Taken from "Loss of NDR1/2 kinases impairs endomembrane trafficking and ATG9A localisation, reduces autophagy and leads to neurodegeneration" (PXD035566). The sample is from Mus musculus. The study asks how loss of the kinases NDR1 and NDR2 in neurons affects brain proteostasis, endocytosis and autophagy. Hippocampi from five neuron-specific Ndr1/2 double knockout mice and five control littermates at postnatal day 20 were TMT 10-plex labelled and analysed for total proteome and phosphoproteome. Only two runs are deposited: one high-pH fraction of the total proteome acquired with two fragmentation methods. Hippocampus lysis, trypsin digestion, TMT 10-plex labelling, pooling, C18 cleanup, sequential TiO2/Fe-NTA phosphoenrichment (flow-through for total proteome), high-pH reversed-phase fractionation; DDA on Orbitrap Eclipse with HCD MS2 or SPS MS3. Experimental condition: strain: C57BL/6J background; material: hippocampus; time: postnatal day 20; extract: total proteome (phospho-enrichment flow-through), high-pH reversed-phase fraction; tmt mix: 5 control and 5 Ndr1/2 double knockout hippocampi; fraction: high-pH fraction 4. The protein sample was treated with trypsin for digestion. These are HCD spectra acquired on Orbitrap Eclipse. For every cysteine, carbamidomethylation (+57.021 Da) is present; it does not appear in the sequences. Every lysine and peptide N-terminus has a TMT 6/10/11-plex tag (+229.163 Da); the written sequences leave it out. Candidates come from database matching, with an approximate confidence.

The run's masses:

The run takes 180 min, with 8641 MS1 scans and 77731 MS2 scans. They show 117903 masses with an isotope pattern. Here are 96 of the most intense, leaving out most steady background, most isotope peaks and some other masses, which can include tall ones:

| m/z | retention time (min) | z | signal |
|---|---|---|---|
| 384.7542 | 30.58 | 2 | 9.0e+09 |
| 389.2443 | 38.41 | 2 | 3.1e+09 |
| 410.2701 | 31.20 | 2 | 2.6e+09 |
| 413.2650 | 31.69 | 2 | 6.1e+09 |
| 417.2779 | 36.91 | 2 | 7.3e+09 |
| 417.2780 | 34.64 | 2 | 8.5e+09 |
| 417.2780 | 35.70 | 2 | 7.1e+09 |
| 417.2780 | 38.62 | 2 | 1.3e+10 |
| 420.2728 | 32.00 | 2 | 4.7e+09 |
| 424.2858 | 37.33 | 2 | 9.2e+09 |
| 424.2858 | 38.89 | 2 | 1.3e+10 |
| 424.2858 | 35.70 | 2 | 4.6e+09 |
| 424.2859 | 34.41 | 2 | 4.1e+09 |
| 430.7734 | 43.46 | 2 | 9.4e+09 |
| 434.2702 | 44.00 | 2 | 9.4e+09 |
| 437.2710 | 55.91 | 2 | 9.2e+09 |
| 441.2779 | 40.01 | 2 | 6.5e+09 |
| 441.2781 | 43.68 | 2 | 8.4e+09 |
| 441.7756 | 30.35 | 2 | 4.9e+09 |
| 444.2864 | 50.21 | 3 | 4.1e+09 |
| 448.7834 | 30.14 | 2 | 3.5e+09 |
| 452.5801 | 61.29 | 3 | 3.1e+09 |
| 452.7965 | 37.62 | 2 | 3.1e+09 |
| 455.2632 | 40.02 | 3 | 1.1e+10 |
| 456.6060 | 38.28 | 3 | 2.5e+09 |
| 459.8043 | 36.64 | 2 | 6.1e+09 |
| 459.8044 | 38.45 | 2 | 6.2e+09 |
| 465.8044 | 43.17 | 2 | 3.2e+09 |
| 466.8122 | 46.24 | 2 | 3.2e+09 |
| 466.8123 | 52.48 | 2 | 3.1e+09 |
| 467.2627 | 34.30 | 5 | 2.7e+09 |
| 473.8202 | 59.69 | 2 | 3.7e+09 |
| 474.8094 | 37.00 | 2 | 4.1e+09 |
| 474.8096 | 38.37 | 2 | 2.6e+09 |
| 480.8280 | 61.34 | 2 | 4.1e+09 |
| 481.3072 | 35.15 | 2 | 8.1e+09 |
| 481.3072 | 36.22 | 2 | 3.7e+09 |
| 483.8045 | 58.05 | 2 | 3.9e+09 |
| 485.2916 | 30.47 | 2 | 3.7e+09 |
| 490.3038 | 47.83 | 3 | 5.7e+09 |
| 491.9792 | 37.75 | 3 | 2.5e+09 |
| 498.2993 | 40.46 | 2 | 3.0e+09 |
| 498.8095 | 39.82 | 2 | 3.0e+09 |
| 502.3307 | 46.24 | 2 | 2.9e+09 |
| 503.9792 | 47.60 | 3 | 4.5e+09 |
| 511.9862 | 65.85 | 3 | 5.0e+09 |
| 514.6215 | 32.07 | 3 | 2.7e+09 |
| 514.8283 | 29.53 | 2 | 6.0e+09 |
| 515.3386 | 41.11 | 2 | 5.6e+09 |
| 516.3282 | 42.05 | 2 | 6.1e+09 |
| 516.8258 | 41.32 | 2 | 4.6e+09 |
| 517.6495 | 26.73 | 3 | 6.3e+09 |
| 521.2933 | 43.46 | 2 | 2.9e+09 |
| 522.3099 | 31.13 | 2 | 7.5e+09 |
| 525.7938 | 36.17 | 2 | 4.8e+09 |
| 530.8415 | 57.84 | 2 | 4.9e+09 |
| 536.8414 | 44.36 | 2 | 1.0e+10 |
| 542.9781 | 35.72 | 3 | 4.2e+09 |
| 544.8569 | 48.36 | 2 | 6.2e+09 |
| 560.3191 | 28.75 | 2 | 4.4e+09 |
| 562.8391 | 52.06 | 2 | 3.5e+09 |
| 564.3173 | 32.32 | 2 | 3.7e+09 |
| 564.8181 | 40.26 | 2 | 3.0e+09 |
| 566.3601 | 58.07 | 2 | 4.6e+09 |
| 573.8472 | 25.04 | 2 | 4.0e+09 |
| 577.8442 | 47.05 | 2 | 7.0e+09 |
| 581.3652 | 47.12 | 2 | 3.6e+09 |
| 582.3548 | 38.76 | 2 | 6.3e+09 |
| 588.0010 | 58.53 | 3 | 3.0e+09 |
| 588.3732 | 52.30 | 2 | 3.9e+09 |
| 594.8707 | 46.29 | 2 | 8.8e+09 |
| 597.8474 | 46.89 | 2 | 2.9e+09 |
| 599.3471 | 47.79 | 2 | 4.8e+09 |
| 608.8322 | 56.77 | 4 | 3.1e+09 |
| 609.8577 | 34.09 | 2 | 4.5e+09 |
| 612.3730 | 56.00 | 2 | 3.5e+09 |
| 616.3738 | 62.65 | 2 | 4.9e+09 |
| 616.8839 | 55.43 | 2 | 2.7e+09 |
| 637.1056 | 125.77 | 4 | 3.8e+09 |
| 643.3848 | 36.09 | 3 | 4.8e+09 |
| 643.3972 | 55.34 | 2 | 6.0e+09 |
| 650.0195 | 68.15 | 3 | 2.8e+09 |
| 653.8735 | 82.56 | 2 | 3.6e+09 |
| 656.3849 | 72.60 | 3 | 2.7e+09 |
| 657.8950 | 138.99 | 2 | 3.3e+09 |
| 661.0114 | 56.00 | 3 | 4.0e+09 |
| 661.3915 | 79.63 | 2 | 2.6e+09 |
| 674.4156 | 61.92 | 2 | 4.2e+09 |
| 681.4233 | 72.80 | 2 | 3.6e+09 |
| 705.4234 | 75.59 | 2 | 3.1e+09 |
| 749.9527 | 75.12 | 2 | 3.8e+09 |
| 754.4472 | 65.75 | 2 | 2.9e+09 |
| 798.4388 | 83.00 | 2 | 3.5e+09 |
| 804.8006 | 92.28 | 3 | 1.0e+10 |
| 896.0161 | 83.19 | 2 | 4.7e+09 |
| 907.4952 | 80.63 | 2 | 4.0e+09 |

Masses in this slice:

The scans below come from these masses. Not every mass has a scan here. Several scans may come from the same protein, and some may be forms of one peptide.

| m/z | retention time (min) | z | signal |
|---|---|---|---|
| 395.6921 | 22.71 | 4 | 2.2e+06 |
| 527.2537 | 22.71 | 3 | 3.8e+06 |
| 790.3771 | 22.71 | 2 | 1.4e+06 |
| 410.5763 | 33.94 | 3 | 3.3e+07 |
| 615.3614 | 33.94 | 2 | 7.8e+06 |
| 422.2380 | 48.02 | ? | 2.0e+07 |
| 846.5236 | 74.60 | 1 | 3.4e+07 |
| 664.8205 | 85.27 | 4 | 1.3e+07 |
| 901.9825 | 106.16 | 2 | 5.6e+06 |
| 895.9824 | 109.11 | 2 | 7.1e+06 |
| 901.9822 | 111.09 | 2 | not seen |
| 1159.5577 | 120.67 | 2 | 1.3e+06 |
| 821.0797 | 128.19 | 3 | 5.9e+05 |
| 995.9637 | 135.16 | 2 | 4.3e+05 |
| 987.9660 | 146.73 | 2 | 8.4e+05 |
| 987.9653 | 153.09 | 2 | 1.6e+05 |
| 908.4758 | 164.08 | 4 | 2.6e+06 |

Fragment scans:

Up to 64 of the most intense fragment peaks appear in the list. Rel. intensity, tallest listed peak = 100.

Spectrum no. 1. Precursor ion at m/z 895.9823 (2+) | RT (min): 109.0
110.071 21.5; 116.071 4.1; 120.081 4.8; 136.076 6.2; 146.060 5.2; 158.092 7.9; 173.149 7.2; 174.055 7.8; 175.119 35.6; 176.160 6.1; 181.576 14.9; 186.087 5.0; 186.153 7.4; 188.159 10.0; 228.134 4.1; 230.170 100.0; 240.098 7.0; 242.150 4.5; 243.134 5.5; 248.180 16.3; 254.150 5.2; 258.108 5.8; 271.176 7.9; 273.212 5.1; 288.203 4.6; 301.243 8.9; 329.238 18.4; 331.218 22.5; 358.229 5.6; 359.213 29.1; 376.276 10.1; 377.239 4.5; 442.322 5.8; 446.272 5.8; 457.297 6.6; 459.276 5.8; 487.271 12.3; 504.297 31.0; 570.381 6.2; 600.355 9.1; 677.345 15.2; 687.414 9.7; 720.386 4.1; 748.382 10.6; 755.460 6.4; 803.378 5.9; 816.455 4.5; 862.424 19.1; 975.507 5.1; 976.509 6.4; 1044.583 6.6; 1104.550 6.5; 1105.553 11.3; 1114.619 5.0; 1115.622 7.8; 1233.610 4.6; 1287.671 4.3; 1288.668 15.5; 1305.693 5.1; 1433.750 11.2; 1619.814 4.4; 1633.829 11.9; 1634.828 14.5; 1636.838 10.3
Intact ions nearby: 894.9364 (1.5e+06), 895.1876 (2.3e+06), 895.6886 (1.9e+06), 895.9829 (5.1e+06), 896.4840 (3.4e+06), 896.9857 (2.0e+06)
Ion assignments:
m/z 175.119: y1
m/z 288.203: y2
m/z 446.272: y4
m/z 687.414: y6
m/z 816.455: y7
m/z 1114.619: y10
m/z 359.213: b1
m/z 487.271: b2
m/z 677.345: b3
m/z 748.382: b4
m/z 862.424: b5
m/z 975.507: b6
m/z 1104.550: b7
m/z 158.092: y1-NH3
m/z 271.176: y2-NH3
m/z 1287.671: y11-NH3
m/z 331.218: a1
m/z 459.276: a2
m/z 720.386: a4
m/z 230.170: whole tag
Call: EQW(+3.99)ANLEQLSAIR (prob. 90%)
Source protein: Spectrin beta chain, non-erythrocytic 1 (Sptbn1, Q62261)

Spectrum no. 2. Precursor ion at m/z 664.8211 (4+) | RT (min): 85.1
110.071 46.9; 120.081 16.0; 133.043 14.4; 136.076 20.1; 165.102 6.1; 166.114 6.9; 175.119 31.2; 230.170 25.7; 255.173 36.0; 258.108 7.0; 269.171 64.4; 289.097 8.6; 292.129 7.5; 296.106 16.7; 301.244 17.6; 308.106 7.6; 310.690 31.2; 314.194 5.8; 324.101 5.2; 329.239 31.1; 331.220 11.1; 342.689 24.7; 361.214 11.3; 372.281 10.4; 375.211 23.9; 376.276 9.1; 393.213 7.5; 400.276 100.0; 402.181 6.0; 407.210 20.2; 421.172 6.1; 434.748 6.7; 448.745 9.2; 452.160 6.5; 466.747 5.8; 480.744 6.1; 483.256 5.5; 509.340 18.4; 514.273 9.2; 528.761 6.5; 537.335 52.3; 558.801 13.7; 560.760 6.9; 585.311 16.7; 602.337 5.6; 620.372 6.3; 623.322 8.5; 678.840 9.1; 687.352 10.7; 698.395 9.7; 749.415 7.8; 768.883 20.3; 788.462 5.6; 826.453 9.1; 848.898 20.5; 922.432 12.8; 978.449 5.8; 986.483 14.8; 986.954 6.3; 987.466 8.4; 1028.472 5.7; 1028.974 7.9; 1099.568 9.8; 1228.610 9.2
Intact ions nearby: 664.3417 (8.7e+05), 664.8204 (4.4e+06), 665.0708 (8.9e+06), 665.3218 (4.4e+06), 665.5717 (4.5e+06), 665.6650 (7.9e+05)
Ion assignments:
m/z 175.119: y1
m/z 331.220: y2
m/z 166.114: y2^2+
m/z 602.337: y5
m/z 558.801: y9^2+
m/z 623.322: y10^2+
m/z 687.352: y11^2+
m/z 768.883: y12^2+
m/z 848.898: y13^2+
m/z 922.432: y14^2+
m/z 986.954: y15^2+
m/z 329.239: b1
m/z 400.276: b2
m/z 537.335: b3
m/z 269.171: b3^2+
m/z 342.689: b4^2+
m/z 407.210: b5^2+
m/z 480.744: b6^2+
m/z 560.760: b7^2+
m/z 314.194: y2-NH3
m/z 514.273: y4-NH3
m/z 585.311: y5-NH3
m/z 698.395: y6-NH3
m/z 826.453: y7-NH3
m/z 986.483: y8-NH3
m/z 1099.568: y9-NH3
m/z 1228.610: y10-NH3
m/z 678.840: y11-NH3^2+
m/z 978.449: y15-NH3^2+
m/z 620.372: b4-CH4SO
m/z 749.415: b5-CH4SO
m/z 301.244: a1
m/z 372.281: a2
m/z 509.340: a3
m/z 258.108: internal QE
m/z 289.097: internal CQ
m/z 292.129: internal YQ
m/z 296.106: internal CY-CO
m/z 308.106: internal FC
m/z 324.101: internal CY
m/z 402.181: internal LCQ
m/z 421.172: internal YQE
m/z 452.160: internal CYQ
m/z 110.071: immonium H
m/z 120.081: immonium F
m/z 133.043: immonium C(cam)
m/z 136.076: immonium Y
m/z 230.170: whole tag
Call: VAHM(+15.99)EFCYQELCQLAAERR (prob. 99%)
Source protein: Spectrin beta chain, non-erythrocytic 1 (Sptbn1, Q62261)

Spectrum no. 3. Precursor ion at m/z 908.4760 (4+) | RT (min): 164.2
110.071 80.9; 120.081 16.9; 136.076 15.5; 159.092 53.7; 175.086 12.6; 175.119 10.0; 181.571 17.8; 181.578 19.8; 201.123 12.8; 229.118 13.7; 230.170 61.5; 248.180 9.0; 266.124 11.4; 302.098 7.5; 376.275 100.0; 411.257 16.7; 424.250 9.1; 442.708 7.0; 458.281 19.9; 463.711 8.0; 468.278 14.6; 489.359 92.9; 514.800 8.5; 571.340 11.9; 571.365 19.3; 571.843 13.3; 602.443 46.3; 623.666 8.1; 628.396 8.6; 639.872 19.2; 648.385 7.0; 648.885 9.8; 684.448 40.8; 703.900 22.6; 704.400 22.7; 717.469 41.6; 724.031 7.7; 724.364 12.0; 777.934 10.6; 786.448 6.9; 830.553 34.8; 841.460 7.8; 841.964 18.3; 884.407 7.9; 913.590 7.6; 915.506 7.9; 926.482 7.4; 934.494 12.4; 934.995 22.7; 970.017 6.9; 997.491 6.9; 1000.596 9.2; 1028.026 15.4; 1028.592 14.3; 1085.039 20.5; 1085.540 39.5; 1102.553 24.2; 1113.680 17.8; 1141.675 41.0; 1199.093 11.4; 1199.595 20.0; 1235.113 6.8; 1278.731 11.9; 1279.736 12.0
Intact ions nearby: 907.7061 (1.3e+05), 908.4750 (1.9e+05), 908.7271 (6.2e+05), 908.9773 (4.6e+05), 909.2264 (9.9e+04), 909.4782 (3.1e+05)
Ion assignments:
m/z 376.275: y1
m/z 489.359: y2
m/z 602.443: y3
m/z 717.469: y4
m/z 830.553: y5
m/z 628.396: b3
m/z 915.506: b6
m/z 1028.592: b7
m/z 514.800: b7^2+
m/z 1141.675: b8
m/z 571.340: b8^2+
m/z 1278.731: b9
m/z 639.872: b9^2+
m/z 703.900: b10^2+
m/z 841.460: b12^2+
m/z 934.494: b14^2+
m/z 970.017: b15^2+
m/z 1085.039: b17^2+
m/z 1199.093: b19^2+
m/z 913.590: y6-CH4SO
m/z 1000.596: a7
m/z 1113.680: a8
m/z 201.123: internal SL
m/z 229.118: internal DI
m/z 266.124: internal HQ
m/z 302.098: internal DAD
m/z 110.071: immonium H
m/z 120.081: immonium F
m/z 159.092: immonium W
m/z 230.170: whole tag
m/z 571.843: b8^2+ isotope
m/z 704.400: b10^2+ isotope
m/z 934.995: b14^2+ isotope
m/z 1085.540: b17^2+ isotope
m/z 1199.595: b19^2+ isotope
m/z 1279.736: b9 isotope
Call: RLEEASLLHQFQADADDIDAWM(+15.99)LDILK (prob. 99%)
Source protein: Spectrin beta chain, non-erythrocytic 1 (Sptbn1, Q62261)

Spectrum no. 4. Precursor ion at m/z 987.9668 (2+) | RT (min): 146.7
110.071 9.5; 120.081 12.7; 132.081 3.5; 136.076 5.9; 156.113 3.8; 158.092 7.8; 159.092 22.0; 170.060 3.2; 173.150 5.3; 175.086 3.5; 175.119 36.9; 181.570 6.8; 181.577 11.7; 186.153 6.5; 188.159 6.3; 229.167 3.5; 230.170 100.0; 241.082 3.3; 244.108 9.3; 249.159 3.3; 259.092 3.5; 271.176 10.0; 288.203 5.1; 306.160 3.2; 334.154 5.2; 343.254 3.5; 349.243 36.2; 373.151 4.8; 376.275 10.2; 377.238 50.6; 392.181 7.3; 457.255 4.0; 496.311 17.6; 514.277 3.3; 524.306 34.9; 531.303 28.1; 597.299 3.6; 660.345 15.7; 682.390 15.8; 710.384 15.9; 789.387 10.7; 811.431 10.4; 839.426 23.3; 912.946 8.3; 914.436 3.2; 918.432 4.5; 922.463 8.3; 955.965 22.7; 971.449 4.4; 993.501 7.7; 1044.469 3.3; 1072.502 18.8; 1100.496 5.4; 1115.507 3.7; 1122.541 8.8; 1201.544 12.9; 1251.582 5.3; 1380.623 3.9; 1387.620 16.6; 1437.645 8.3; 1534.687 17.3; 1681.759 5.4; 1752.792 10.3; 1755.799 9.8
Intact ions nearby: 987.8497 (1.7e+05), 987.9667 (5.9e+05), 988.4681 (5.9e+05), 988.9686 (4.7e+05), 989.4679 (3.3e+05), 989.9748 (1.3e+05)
Ion assignments:
m/z 175.119: y1
m/z 288.203: y2
m/z 531.303: y4
m/z 660.345: y5
m/z 789.387: y6
m/z 918.432: y7
m/z 377.238: b1
m/z 524.306: b2
m/z 710.384: b3
m/z 839.426: b4
m/z 158.092: y1-NH3
m/z 271.176: y2-NH3
m/z 457.255: y3-NH3
m/z 514.277: y4-NH3
m/z 971.449: y8-H2O
m/z 1072.502: y9-CH4SO
m/z 1201.544: y10-CH4SO
m/z 1387.620: y11-CH4SO
m/z 1534.687: y12-CH4SO
m/z 922.463: b5-CH4SO
m/z 993.501: b6-CH4SO
m/z 1122.541: b7-CH4SO
m/z 1251.582: b8-CH4SO
m/z 1380.623: b9-CH4SO
m/z 1437.645: b10-CH4SO
m/z 349.243: a1
m/z 496.311: a2
m/z 682.390: a3
m/z 811.431: a4
m/z 955.965: prec-CH4SO^2+
m/z 241.082: internal EE-H2O
m/z 244.108: internal GW
m/z 259.092: internal EE
m/z 306.160: internal FW-CO
m/z 334.154: internal FW
m/z 373.151: internal EGW
m/z 120.081: immonium F
m/z 159.092: immonium W
m/z 230.170: whole tag
Call: FFWEM(+15.99)AEEEGWIR (prob. 99%)
Source protein: Spectrin beta chain, non-erythrocytic 1 (Sptbn1, Q62261)

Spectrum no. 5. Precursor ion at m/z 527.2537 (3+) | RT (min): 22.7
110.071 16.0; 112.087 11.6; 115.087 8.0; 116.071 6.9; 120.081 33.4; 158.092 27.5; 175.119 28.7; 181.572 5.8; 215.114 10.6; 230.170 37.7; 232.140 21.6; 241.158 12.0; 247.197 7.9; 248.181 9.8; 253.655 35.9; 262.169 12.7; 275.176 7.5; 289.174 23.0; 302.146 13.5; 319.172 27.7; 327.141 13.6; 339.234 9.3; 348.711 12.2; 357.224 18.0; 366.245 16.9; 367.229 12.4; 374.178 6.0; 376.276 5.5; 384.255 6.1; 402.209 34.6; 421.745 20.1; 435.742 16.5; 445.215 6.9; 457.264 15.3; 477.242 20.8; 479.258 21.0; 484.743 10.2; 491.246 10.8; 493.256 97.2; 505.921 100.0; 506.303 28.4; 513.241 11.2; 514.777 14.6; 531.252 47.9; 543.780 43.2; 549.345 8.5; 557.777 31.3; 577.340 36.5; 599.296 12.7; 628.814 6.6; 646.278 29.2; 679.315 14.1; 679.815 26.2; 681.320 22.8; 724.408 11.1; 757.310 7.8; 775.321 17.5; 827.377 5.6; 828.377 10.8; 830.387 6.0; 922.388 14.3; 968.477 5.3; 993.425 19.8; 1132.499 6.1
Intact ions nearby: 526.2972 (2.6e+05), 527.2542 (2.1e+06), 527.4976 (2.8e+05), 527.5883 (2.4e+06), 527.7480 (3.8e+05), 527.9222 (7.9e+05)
Ion assignments:
m/z 175.119: y1
m/z 232.140: y2
m/z 319.172: y3
m/z 367.229: b1
m/z 262.169: b2^2+
m/z 435.742: b5^2+
m/z 493.256: b6^2+
m/z 557.777: b7^2+
m/z 158.092: y1-NH3
m/z 215.114: y2-NH3
m/z 302.146: y3-NH3
m/z 402.209: y4-CH4SO
m/z 531.252: y5-CH4SO
m/z 646.278: y6-CH4SO
m/z 775.321: y7-CH4SO
m/z 922.388: y8-CH4SO
m/z 993.425: y9-CH4SO
m/z 506.303: b2-NH3
m/z 253.655: b2-NH3^2+
m/z 577.340: b3-NH3
m/z 289.174: b3-NH3^2+
m/z 724.408: b4-NH3
m/z 968.477: b6-NH3
m/z 484.743: b6-NH3^2+
m/z 339.234: a1
m/z 505.921: prec-CH4SO^3+
m/z 110.071: immonium H
m/z 112.087: immonium R-NH3
m/z 120.081: immonium F
m/z 230.170: whole tag
Call: HRAFEDEM(+15.99)SGR (prob. 99%)
Source protein: Spectrin beta chain, non-erythrocytic 1 (Sptbn1, Q62261)

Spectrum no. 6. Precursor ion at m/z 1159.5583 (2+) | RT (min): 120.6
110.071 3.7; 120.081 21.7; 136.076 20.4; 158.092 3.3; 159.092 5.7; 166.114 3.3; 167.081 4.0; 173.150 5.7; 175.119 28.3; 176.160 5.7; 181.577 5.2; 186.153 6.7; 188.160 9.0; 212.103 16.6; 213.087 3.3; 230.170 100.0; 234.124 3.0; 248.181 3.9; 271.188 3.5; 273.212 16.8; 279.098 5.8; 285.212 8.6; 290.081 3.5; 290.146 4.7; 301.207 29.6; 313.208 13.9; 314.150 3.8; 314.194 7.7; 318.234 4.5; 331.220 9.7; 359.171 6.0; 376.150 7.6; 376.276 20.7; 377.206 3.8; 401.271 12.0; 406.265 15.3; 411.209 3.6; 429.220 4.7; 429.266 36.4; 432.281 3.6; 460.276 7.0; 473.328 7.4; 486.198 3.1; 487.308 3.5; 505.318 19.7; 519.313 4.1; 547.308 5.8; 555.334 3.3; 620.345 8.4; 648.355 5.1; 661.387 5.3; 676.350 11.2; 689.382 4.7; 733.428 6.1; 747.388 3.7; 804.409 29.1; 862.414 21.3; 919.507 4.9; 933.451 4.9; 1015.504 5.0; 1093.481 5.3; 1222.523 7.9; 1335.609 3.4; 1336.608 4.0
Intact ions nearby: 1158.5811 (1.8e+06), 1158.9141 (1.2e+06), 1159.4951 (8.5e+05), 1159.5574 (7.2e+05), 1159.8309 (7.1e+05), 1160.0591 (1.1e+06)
Ion assignments:
m/z 376.276: y1
m/z 505.318: y2
m/z 620.345: y3
m/z 733.428: y4
m/z 919.507: y5
m/z 377.206: b1
m/z 487.308: y2-H2O
m/z 460.276: b2-CH4SO
m/z 547.308: b3-CH4SO
m/z 676.350: b4-CH4SO
m/z 747.388: b5-CH4SO
m/z 862.414: b6-CH4SO
m/z 933.451: b7-CH4SO
m/z 1093.481: b8-CH4SO
m/z 1222.523: b9-CH4SO
m/z 1335.609: b10-CH4SO
m/z 120.081: immonium F
m/z 159.092: immonium W
m/z 230.170: whole tag
m/z 1336.608: b10-CH4SO isotope
Call: M(+15.99)FSEADACELWIDEK (prob. 90%)
Source protein: Spectrin beta chain, non-erythrocytic 1 (Sptbn1, Q62261)

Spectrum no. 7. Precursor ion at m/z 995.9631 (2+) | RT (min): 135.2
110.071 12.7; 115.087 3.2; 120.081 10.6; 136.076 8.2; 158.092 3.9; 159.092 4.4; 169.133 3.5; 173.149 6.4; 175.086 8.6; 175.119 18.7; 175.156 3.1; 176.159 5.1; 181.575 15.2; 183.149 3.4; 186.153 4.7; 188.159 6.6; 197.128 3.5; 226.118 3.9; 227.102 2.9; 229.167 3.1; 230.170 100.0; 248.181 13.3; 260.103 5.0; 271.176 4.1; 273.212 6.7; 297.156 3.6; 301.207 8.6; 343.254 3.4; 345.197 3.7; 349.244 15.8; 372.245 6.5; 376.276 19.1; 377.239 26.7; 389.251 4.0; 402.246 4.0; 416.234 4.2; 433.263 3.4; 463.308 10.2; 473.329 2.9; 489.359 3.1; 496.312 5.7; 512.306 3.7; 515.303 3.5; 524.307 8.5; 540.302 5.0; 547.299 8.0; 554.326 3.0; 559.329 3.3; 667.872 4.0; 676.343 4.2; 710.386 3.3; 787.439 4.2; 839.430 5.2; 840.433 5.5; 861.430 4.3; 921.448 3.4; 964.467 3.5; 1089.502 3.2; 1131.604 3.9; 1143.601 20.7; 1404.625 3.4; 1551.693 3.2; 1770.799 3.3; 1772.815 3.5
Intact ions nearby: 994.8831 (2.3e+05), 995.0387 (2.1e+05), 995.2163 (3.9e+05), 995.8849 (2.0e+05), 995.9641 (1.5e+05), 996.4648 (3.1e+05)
Relative to scan 4, this peptide measures about 15.99 Da heavier. Shared peaks include that scan's b1, b2, b3, b4 and y1. Moved by the same mass: that scan's y4 to 547.299, y5 to 676.343.
Ion assignments:
m/z 175.119: y1
m/z 547.299: y4
m/z 676.343: y5
m/z 377.239: b1
m/z 524.307: b2
m/z 710.386: b3
m/z 839.430: b4
m/z 158.092: y1-NH3
m/z 271.176: y2-NH3
m/z 349.244: a1
m/z 496.312: a2
m/z 120.081: immonium F
m/z 159.092: immonium W
m/z 230.170: whole tag
m/z 840.433: b4 isotope
Call: FFWEM(+15.99)AEEEGW(+15.99)IR (prob. 75%); else none of these (prob. 25%)
Source protein: Spectrin beta chain, non-erythrocytic 1 (Sptbn1, Q62261), if the peptide is right

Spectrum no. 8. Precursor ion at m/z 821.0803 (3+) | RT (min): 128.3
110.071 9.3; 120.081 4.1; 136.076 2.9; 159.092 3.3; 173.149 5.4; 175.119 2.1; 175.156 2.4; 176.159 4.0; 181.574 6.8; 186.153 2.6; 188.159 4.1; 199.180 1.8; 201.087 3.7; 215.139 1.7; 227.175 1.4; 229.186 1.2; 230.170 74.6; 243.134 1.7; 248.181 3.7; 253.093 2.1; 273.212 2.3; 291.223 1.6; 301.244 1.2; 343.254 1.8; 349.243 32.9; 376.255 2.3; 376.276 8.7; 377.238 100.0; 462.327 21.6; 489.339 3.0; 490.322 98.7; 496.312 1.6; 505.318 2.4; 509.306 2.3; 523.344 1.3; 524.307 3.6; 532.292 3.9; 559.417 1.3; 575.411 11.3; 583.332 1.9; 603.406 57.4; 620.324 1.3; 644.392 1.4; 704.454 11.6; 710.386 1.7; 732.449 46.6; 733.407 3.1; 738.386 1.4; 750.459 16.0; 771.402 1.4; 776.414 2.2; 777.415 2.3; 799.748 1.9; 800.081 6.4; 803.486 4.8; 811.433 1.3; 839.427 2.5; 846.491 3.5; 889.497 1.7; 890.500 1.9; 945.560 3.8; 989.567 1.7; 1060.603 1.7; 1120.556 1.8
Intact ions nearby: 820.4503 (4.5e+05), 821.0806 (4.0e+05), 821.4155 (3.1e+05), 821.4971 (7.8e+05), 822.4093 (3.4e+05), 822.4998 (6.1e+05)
Against scan 4, the neutral mass is about 486.30 Da heavier. Shared peaks include scan 4's b1, b2, b3 and b4.
Ion assignments:
m/z 376.276: y1
m/z 505.318: y2
m/z 509.306: y6^2+
m/z 738.386: y10^2+
m/z 377.238: b1
m/z 524.307: b2
m/z 710.386: b3
m/z 839.427: b4
m/z 644.392: y3-NH3
m/z 349.243: a1
m/z 496.312: a2
m/z 811.433: a4
m/z 799.748: prec-CH4SO^3+
m/z 120.081: immonium F
m/z 159.092: immonium W
m/z 230.170: whole tag
Call: FFWEM(+15.99)AEEEGWIREK (prob. 99%)
Source protein: Spectrin beta chain, non-erythrocytic 1 (Sptbn1, Q62261)

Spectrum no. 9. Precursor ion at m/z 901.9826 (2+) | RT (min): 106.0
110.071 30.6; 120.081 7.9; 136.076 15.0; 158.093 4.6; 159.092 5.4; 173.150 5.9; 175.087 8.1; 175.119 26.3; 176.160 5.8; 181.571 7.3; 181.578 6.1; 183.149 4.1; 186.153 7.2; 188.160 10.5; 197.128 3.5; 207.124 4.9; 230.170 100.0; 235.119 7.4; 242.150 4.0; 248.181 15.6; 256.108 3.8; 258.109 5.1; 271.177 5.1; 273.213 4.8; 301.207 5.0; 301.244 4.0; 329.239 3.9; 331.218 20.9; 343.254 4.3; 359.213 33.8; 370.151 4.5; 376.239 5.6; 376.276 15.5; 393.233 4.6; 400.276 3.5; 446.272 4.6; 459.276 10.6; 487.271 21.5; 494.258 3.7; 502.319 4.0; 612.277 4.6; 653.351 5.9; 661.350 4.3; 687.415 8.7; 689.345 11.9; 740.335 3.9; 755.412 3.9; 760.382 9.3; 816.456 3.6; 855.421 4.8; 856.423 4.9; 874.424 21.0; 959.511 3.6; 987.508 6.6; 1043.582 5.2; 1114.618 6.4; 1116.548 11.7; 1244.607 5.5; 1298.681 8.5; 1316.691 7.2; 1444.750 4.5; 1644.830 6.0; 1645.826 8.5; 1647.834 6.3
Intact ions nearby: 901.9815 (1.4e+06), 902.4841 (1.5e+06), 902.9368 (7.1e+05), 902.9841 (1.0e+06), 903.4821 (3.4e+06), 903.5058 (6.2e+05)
Relative to scan 1, this peptide measures about 12.00 Da heavier. Recurring here: scan 1's b1, b2, y1, y4, y6, y7 and y10. Shifted by that mass: that scan's b3 to 689.345, b4 to 760.382, b5 to 874.424, b6 to 987.508, b7 to 1116.548.
Ion assignments:
m/z 175.119: y1
m/z 446.272: y4
m/z 687.415: y6
m/z 816.456: y7
m/z 1043.582: y9
m/z 1114.618: y10
m/z 1316.691: y11
m/z 359.213: b1
m/z 487.271: b2
m/z 689.345: b3
m/z 760.382: b4
m/z 874.424: b5
m/z 987.508: b6
m/z 1116.548: b7
m/z 1244.607: b8
m/z 158.093: y1-NH3
m/z 271.177: y2-NH3
m/z 1298.681: y11-H2O
m/z 331.218: a1
m/z 459.276: a2
m/z 661.350: a3
m/z 959.511: a6
m/z 242.150: internal QL
m/z 258.109: internal EQ
m/z 159.092: immonium W
m/z 230.170: whole tag
Call: EQW(+15.99)ANLEQLSAIR (prob. 90%)
Source protein: Spectrin beta chain, non-erythrocytic 1 (Sptbn1, Q62261)

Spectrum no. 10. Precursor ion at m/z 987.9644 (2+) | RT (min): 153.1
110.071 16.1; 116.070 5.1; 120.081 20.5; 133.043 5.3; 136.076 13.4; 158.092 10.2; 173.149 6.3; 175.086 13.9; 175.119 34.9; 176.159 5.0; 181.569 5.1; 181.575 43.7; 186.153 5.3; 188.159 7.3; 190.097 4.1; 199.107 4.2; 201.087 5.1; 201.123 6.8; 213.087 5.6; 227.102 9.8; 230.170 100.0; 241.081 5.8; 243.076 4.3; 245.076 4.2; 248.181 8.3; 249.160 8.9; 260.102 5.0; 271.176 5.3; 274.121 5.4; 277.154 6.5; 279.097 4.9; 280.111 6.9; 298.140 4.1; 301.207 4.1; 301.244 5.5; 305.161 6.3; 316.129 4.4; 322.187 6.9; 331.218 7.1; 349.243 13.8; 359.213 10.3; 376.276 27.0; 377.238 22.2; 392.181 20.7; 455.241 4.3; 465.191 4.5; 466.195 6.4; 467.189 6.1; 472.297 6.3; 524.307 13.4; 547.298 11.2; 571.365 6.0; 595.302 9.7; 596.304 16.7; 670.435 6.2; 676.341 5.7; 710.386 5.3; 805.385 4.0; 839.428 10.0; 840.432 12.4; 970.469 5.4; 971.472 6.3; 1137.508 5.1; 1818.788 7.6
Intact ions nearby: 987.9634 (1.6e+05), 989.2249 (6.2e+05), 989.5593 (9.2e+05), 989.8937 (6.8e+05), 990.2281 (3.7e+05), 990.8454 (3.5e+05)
Same precursor as scan 4, but 6 min later. A modification may sit on another residue here, which would move the fragments between the two sites. Recurring here: that scan's b1, b2, b3, b4 and y1.
Ion assignments:
m/z 175.119: y1
m/z 547.298: y4
m/z 676.341: y5
m/z 805.385: y6
m/z 377.238: b1
m/z 524.307: b2
m/z 710.386: b3
m/z 839.428: b4
m/z 970.469: b5
m/z 158.092: y1-NH3
m/z 271.176: y2-NH3
m/z 349.243: a1
m/z 120.081: immonium F
m/z 230.170: whole tag
m/z 971.472: b5 isotope
Call: FFWEMAEEEGW(+15.99)IR (prob. 75%); else none of these (prob. 25%)
Source protein: Spectrin beta chain, non-erythrocytic 1 (Sptbn1, Q62261), if the peptide is right

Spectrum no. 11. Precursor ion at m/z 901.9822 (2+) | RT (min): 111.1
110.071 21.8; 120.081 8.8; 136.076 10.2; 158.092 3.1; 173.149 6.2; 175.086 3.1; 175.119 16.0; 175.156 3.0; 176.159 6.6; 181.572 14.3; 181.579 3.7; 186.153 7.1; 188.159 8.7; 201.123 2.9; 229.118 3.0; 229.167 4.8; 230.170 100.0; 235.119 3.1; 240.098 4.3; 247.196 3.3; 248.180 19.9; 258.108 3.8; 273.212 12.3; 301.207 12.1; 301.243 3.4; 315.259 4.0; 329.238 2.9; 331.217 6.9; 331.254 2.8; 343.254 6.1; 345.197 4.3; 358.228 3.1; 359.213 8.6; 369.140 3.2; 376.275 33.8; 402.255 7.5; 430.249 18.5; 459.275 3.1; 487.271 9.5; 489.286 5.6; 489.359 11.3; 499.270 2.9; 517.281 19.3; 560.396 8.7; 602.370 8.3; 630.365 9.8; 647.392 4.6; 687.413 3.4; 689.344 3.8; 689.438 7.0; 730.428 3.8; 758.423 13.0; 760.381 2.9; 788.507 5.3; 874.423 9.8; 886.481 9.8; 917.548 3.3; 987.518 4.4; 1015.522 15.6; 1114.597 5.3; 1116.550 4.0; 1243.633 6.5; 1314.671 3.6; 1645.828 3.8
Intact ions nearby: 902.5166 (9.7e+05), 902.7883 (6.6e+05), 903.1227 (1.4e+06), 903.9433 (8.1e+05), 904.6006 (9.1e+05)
Ion assignments:
m/z 175.119: y1
m/z 687.413: y6
m/z 359.213: b1
m/z 487.271: b2
m/z 689.344: b3
m/z 760.381: b4
m/z 874.423: b5
m/z 1116.550: b7
m/z 158.092: y1-NH3
m/z 331.217: a1
m/z 459.275: a2
m/z 230.170: whole tag
Call: EQW(+15.99)ANLEQLSAIR (prob. 40%); else none of these (prob. 60%)
Source protein: Spectrin beta chain, non-erythrocytic 1 (Sptbn1, Q62261), if the peptide is right

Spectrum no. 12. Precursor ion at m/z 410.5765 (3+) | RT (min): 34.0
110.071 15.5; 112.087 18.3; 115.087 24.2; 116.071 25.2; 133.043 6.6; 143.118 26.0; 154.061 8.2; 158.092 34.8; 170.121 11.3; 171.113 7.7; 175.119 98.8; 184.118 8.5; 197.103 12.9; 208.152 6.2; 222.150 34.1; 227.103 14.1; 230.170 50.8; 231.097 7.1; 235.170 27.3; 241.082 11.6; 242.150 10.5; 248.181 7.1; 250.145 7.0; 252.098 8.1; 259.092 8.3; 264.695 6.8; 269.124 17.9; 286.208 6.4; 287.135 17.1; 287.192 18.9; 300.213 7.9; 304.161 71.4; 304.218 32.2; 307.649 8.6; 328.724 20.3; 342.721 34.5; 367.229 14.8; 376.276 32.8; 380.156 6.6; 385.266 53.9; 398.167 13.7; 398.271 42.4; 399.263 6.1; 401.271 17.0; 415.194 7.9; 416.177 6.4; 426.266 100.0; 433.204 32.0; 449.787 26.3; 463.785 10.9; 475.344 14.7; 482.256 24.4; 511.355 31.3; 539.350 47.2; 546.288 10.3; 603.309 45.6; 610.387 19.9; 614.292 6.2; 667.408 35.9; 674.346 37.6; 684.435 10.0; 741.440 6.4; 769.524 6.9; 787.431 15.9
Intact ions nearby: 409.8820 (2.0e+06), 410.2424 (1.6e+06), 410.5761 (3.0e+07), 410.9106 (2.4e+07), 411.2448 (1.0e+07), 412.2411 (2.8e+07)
Ion assignments:
m/z 175.119: y1
m/z 304.161: y2
m/z 433.204: y3
m/z 546.288: y4
m/z 603.309: y5
m/z 674.346: y6
m/z 787.431: y7
m/z 287.192: b1
m/z 222.150: b2^2+
m/z 684.435: b5
m/z 342.721: b5^2+
m/z 399.263: b6^2+
m/z 463.785: b7^2+
m/z 158.092: y1-NH3
m/z 287.135: y2-NH3
m/z 415.194: y3-H2O
m/z 416.177: y3-NH3
m/z 426.266: b2-NH3
m/z 539.350: b3-NH3
m/z 610.387: b4-NH3
m/z 667.408: b5-NH3
m/z 143.118: internal GI-CO
m/z 171.113: internal GI
m/z 231.097: internal EE-CO
m/z 241.082: internal EE-H2O
m/z 242.150: internal LAG
m/z 259.092: internal EE
m/z 112.087: immonium R-NH3
m/z 230.170: whole tag
Call: GRLAGIEER (prob. 99%)
Source protein: Spectrin beta chain, non-erythrocytic 1 (Sptbn1, Q62261)

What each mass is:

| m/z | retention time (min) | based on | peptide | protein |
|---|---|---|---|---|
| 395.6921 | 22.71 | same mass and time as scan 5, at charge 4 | HRAFEDEM(+15.99)SGR | Sptbn1 |
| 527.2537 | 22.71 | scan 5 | HRAFEDEM(+15.99)SGR | Sptbn1 |
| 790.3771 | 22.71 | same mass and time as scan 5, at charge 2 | HRAFEDEM(+15.99)SGR | Sptbn1 |
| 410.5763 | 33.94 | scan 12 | GRLAGIEER | Sptbn1 |
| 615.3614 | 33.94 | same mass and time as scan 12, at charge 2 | GRLAGIEER | Sptbn1 |
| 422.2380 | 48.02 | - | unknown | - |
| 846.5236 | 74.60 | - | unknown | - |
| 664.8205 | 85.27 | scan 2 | VAHM(+15.99)EFCYQELCQLAAERR | Sptbn1 |
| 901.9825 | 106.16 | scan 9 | EQW(+15.99)ANLEQLSAIR | Sptbn1 |
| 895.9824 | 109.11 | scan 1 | EQW(+3.99)ANLEQLSAIR | Sptbn1 |
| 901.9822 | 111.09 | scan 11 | EQW(+15.99)ANLEQLSAIR (only a guess) | Sptbn1, if the peptide is right |
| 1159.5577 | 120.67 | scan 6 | M(+15.99)FSEADACELWIDEK | Sptbn1 |
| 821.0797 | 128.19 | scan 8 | FFWEM(+15.99)AEEEGWIREK | Sptbn1 |
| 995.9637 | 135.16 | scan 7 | FFWEM(+15.99)AEEEGW(+15.99)IR (uncertain) | Sptbn1, if the peptide is right |
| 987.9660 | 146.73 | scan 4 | FFWEM(+15.99)AEEEGWIR | Sptbn1 |
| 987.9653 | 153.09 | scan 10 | FFWEMAEEEGW(+15.99)IR (uncertain) | Sptbn1, if the peptide is right |
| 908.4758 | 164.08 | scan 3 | RLEEASLLHQFQADADDIDAWM(+15.99)LDILK | Sptbn1 |

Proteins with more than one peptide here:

- Scans 1, 2, 3, 4, 5, 6, 8, 9 and 12: 8 peptides of Spectrin beta chain, non-erythrocytic 1 (Sptbn1, Q62261). These scans cover residues 613-631, 643-657, 680-690, 724-736, 739-765, 822-830 and 854-868 of its 2363 residues. Scans 7, 10 and 11 may belong here too.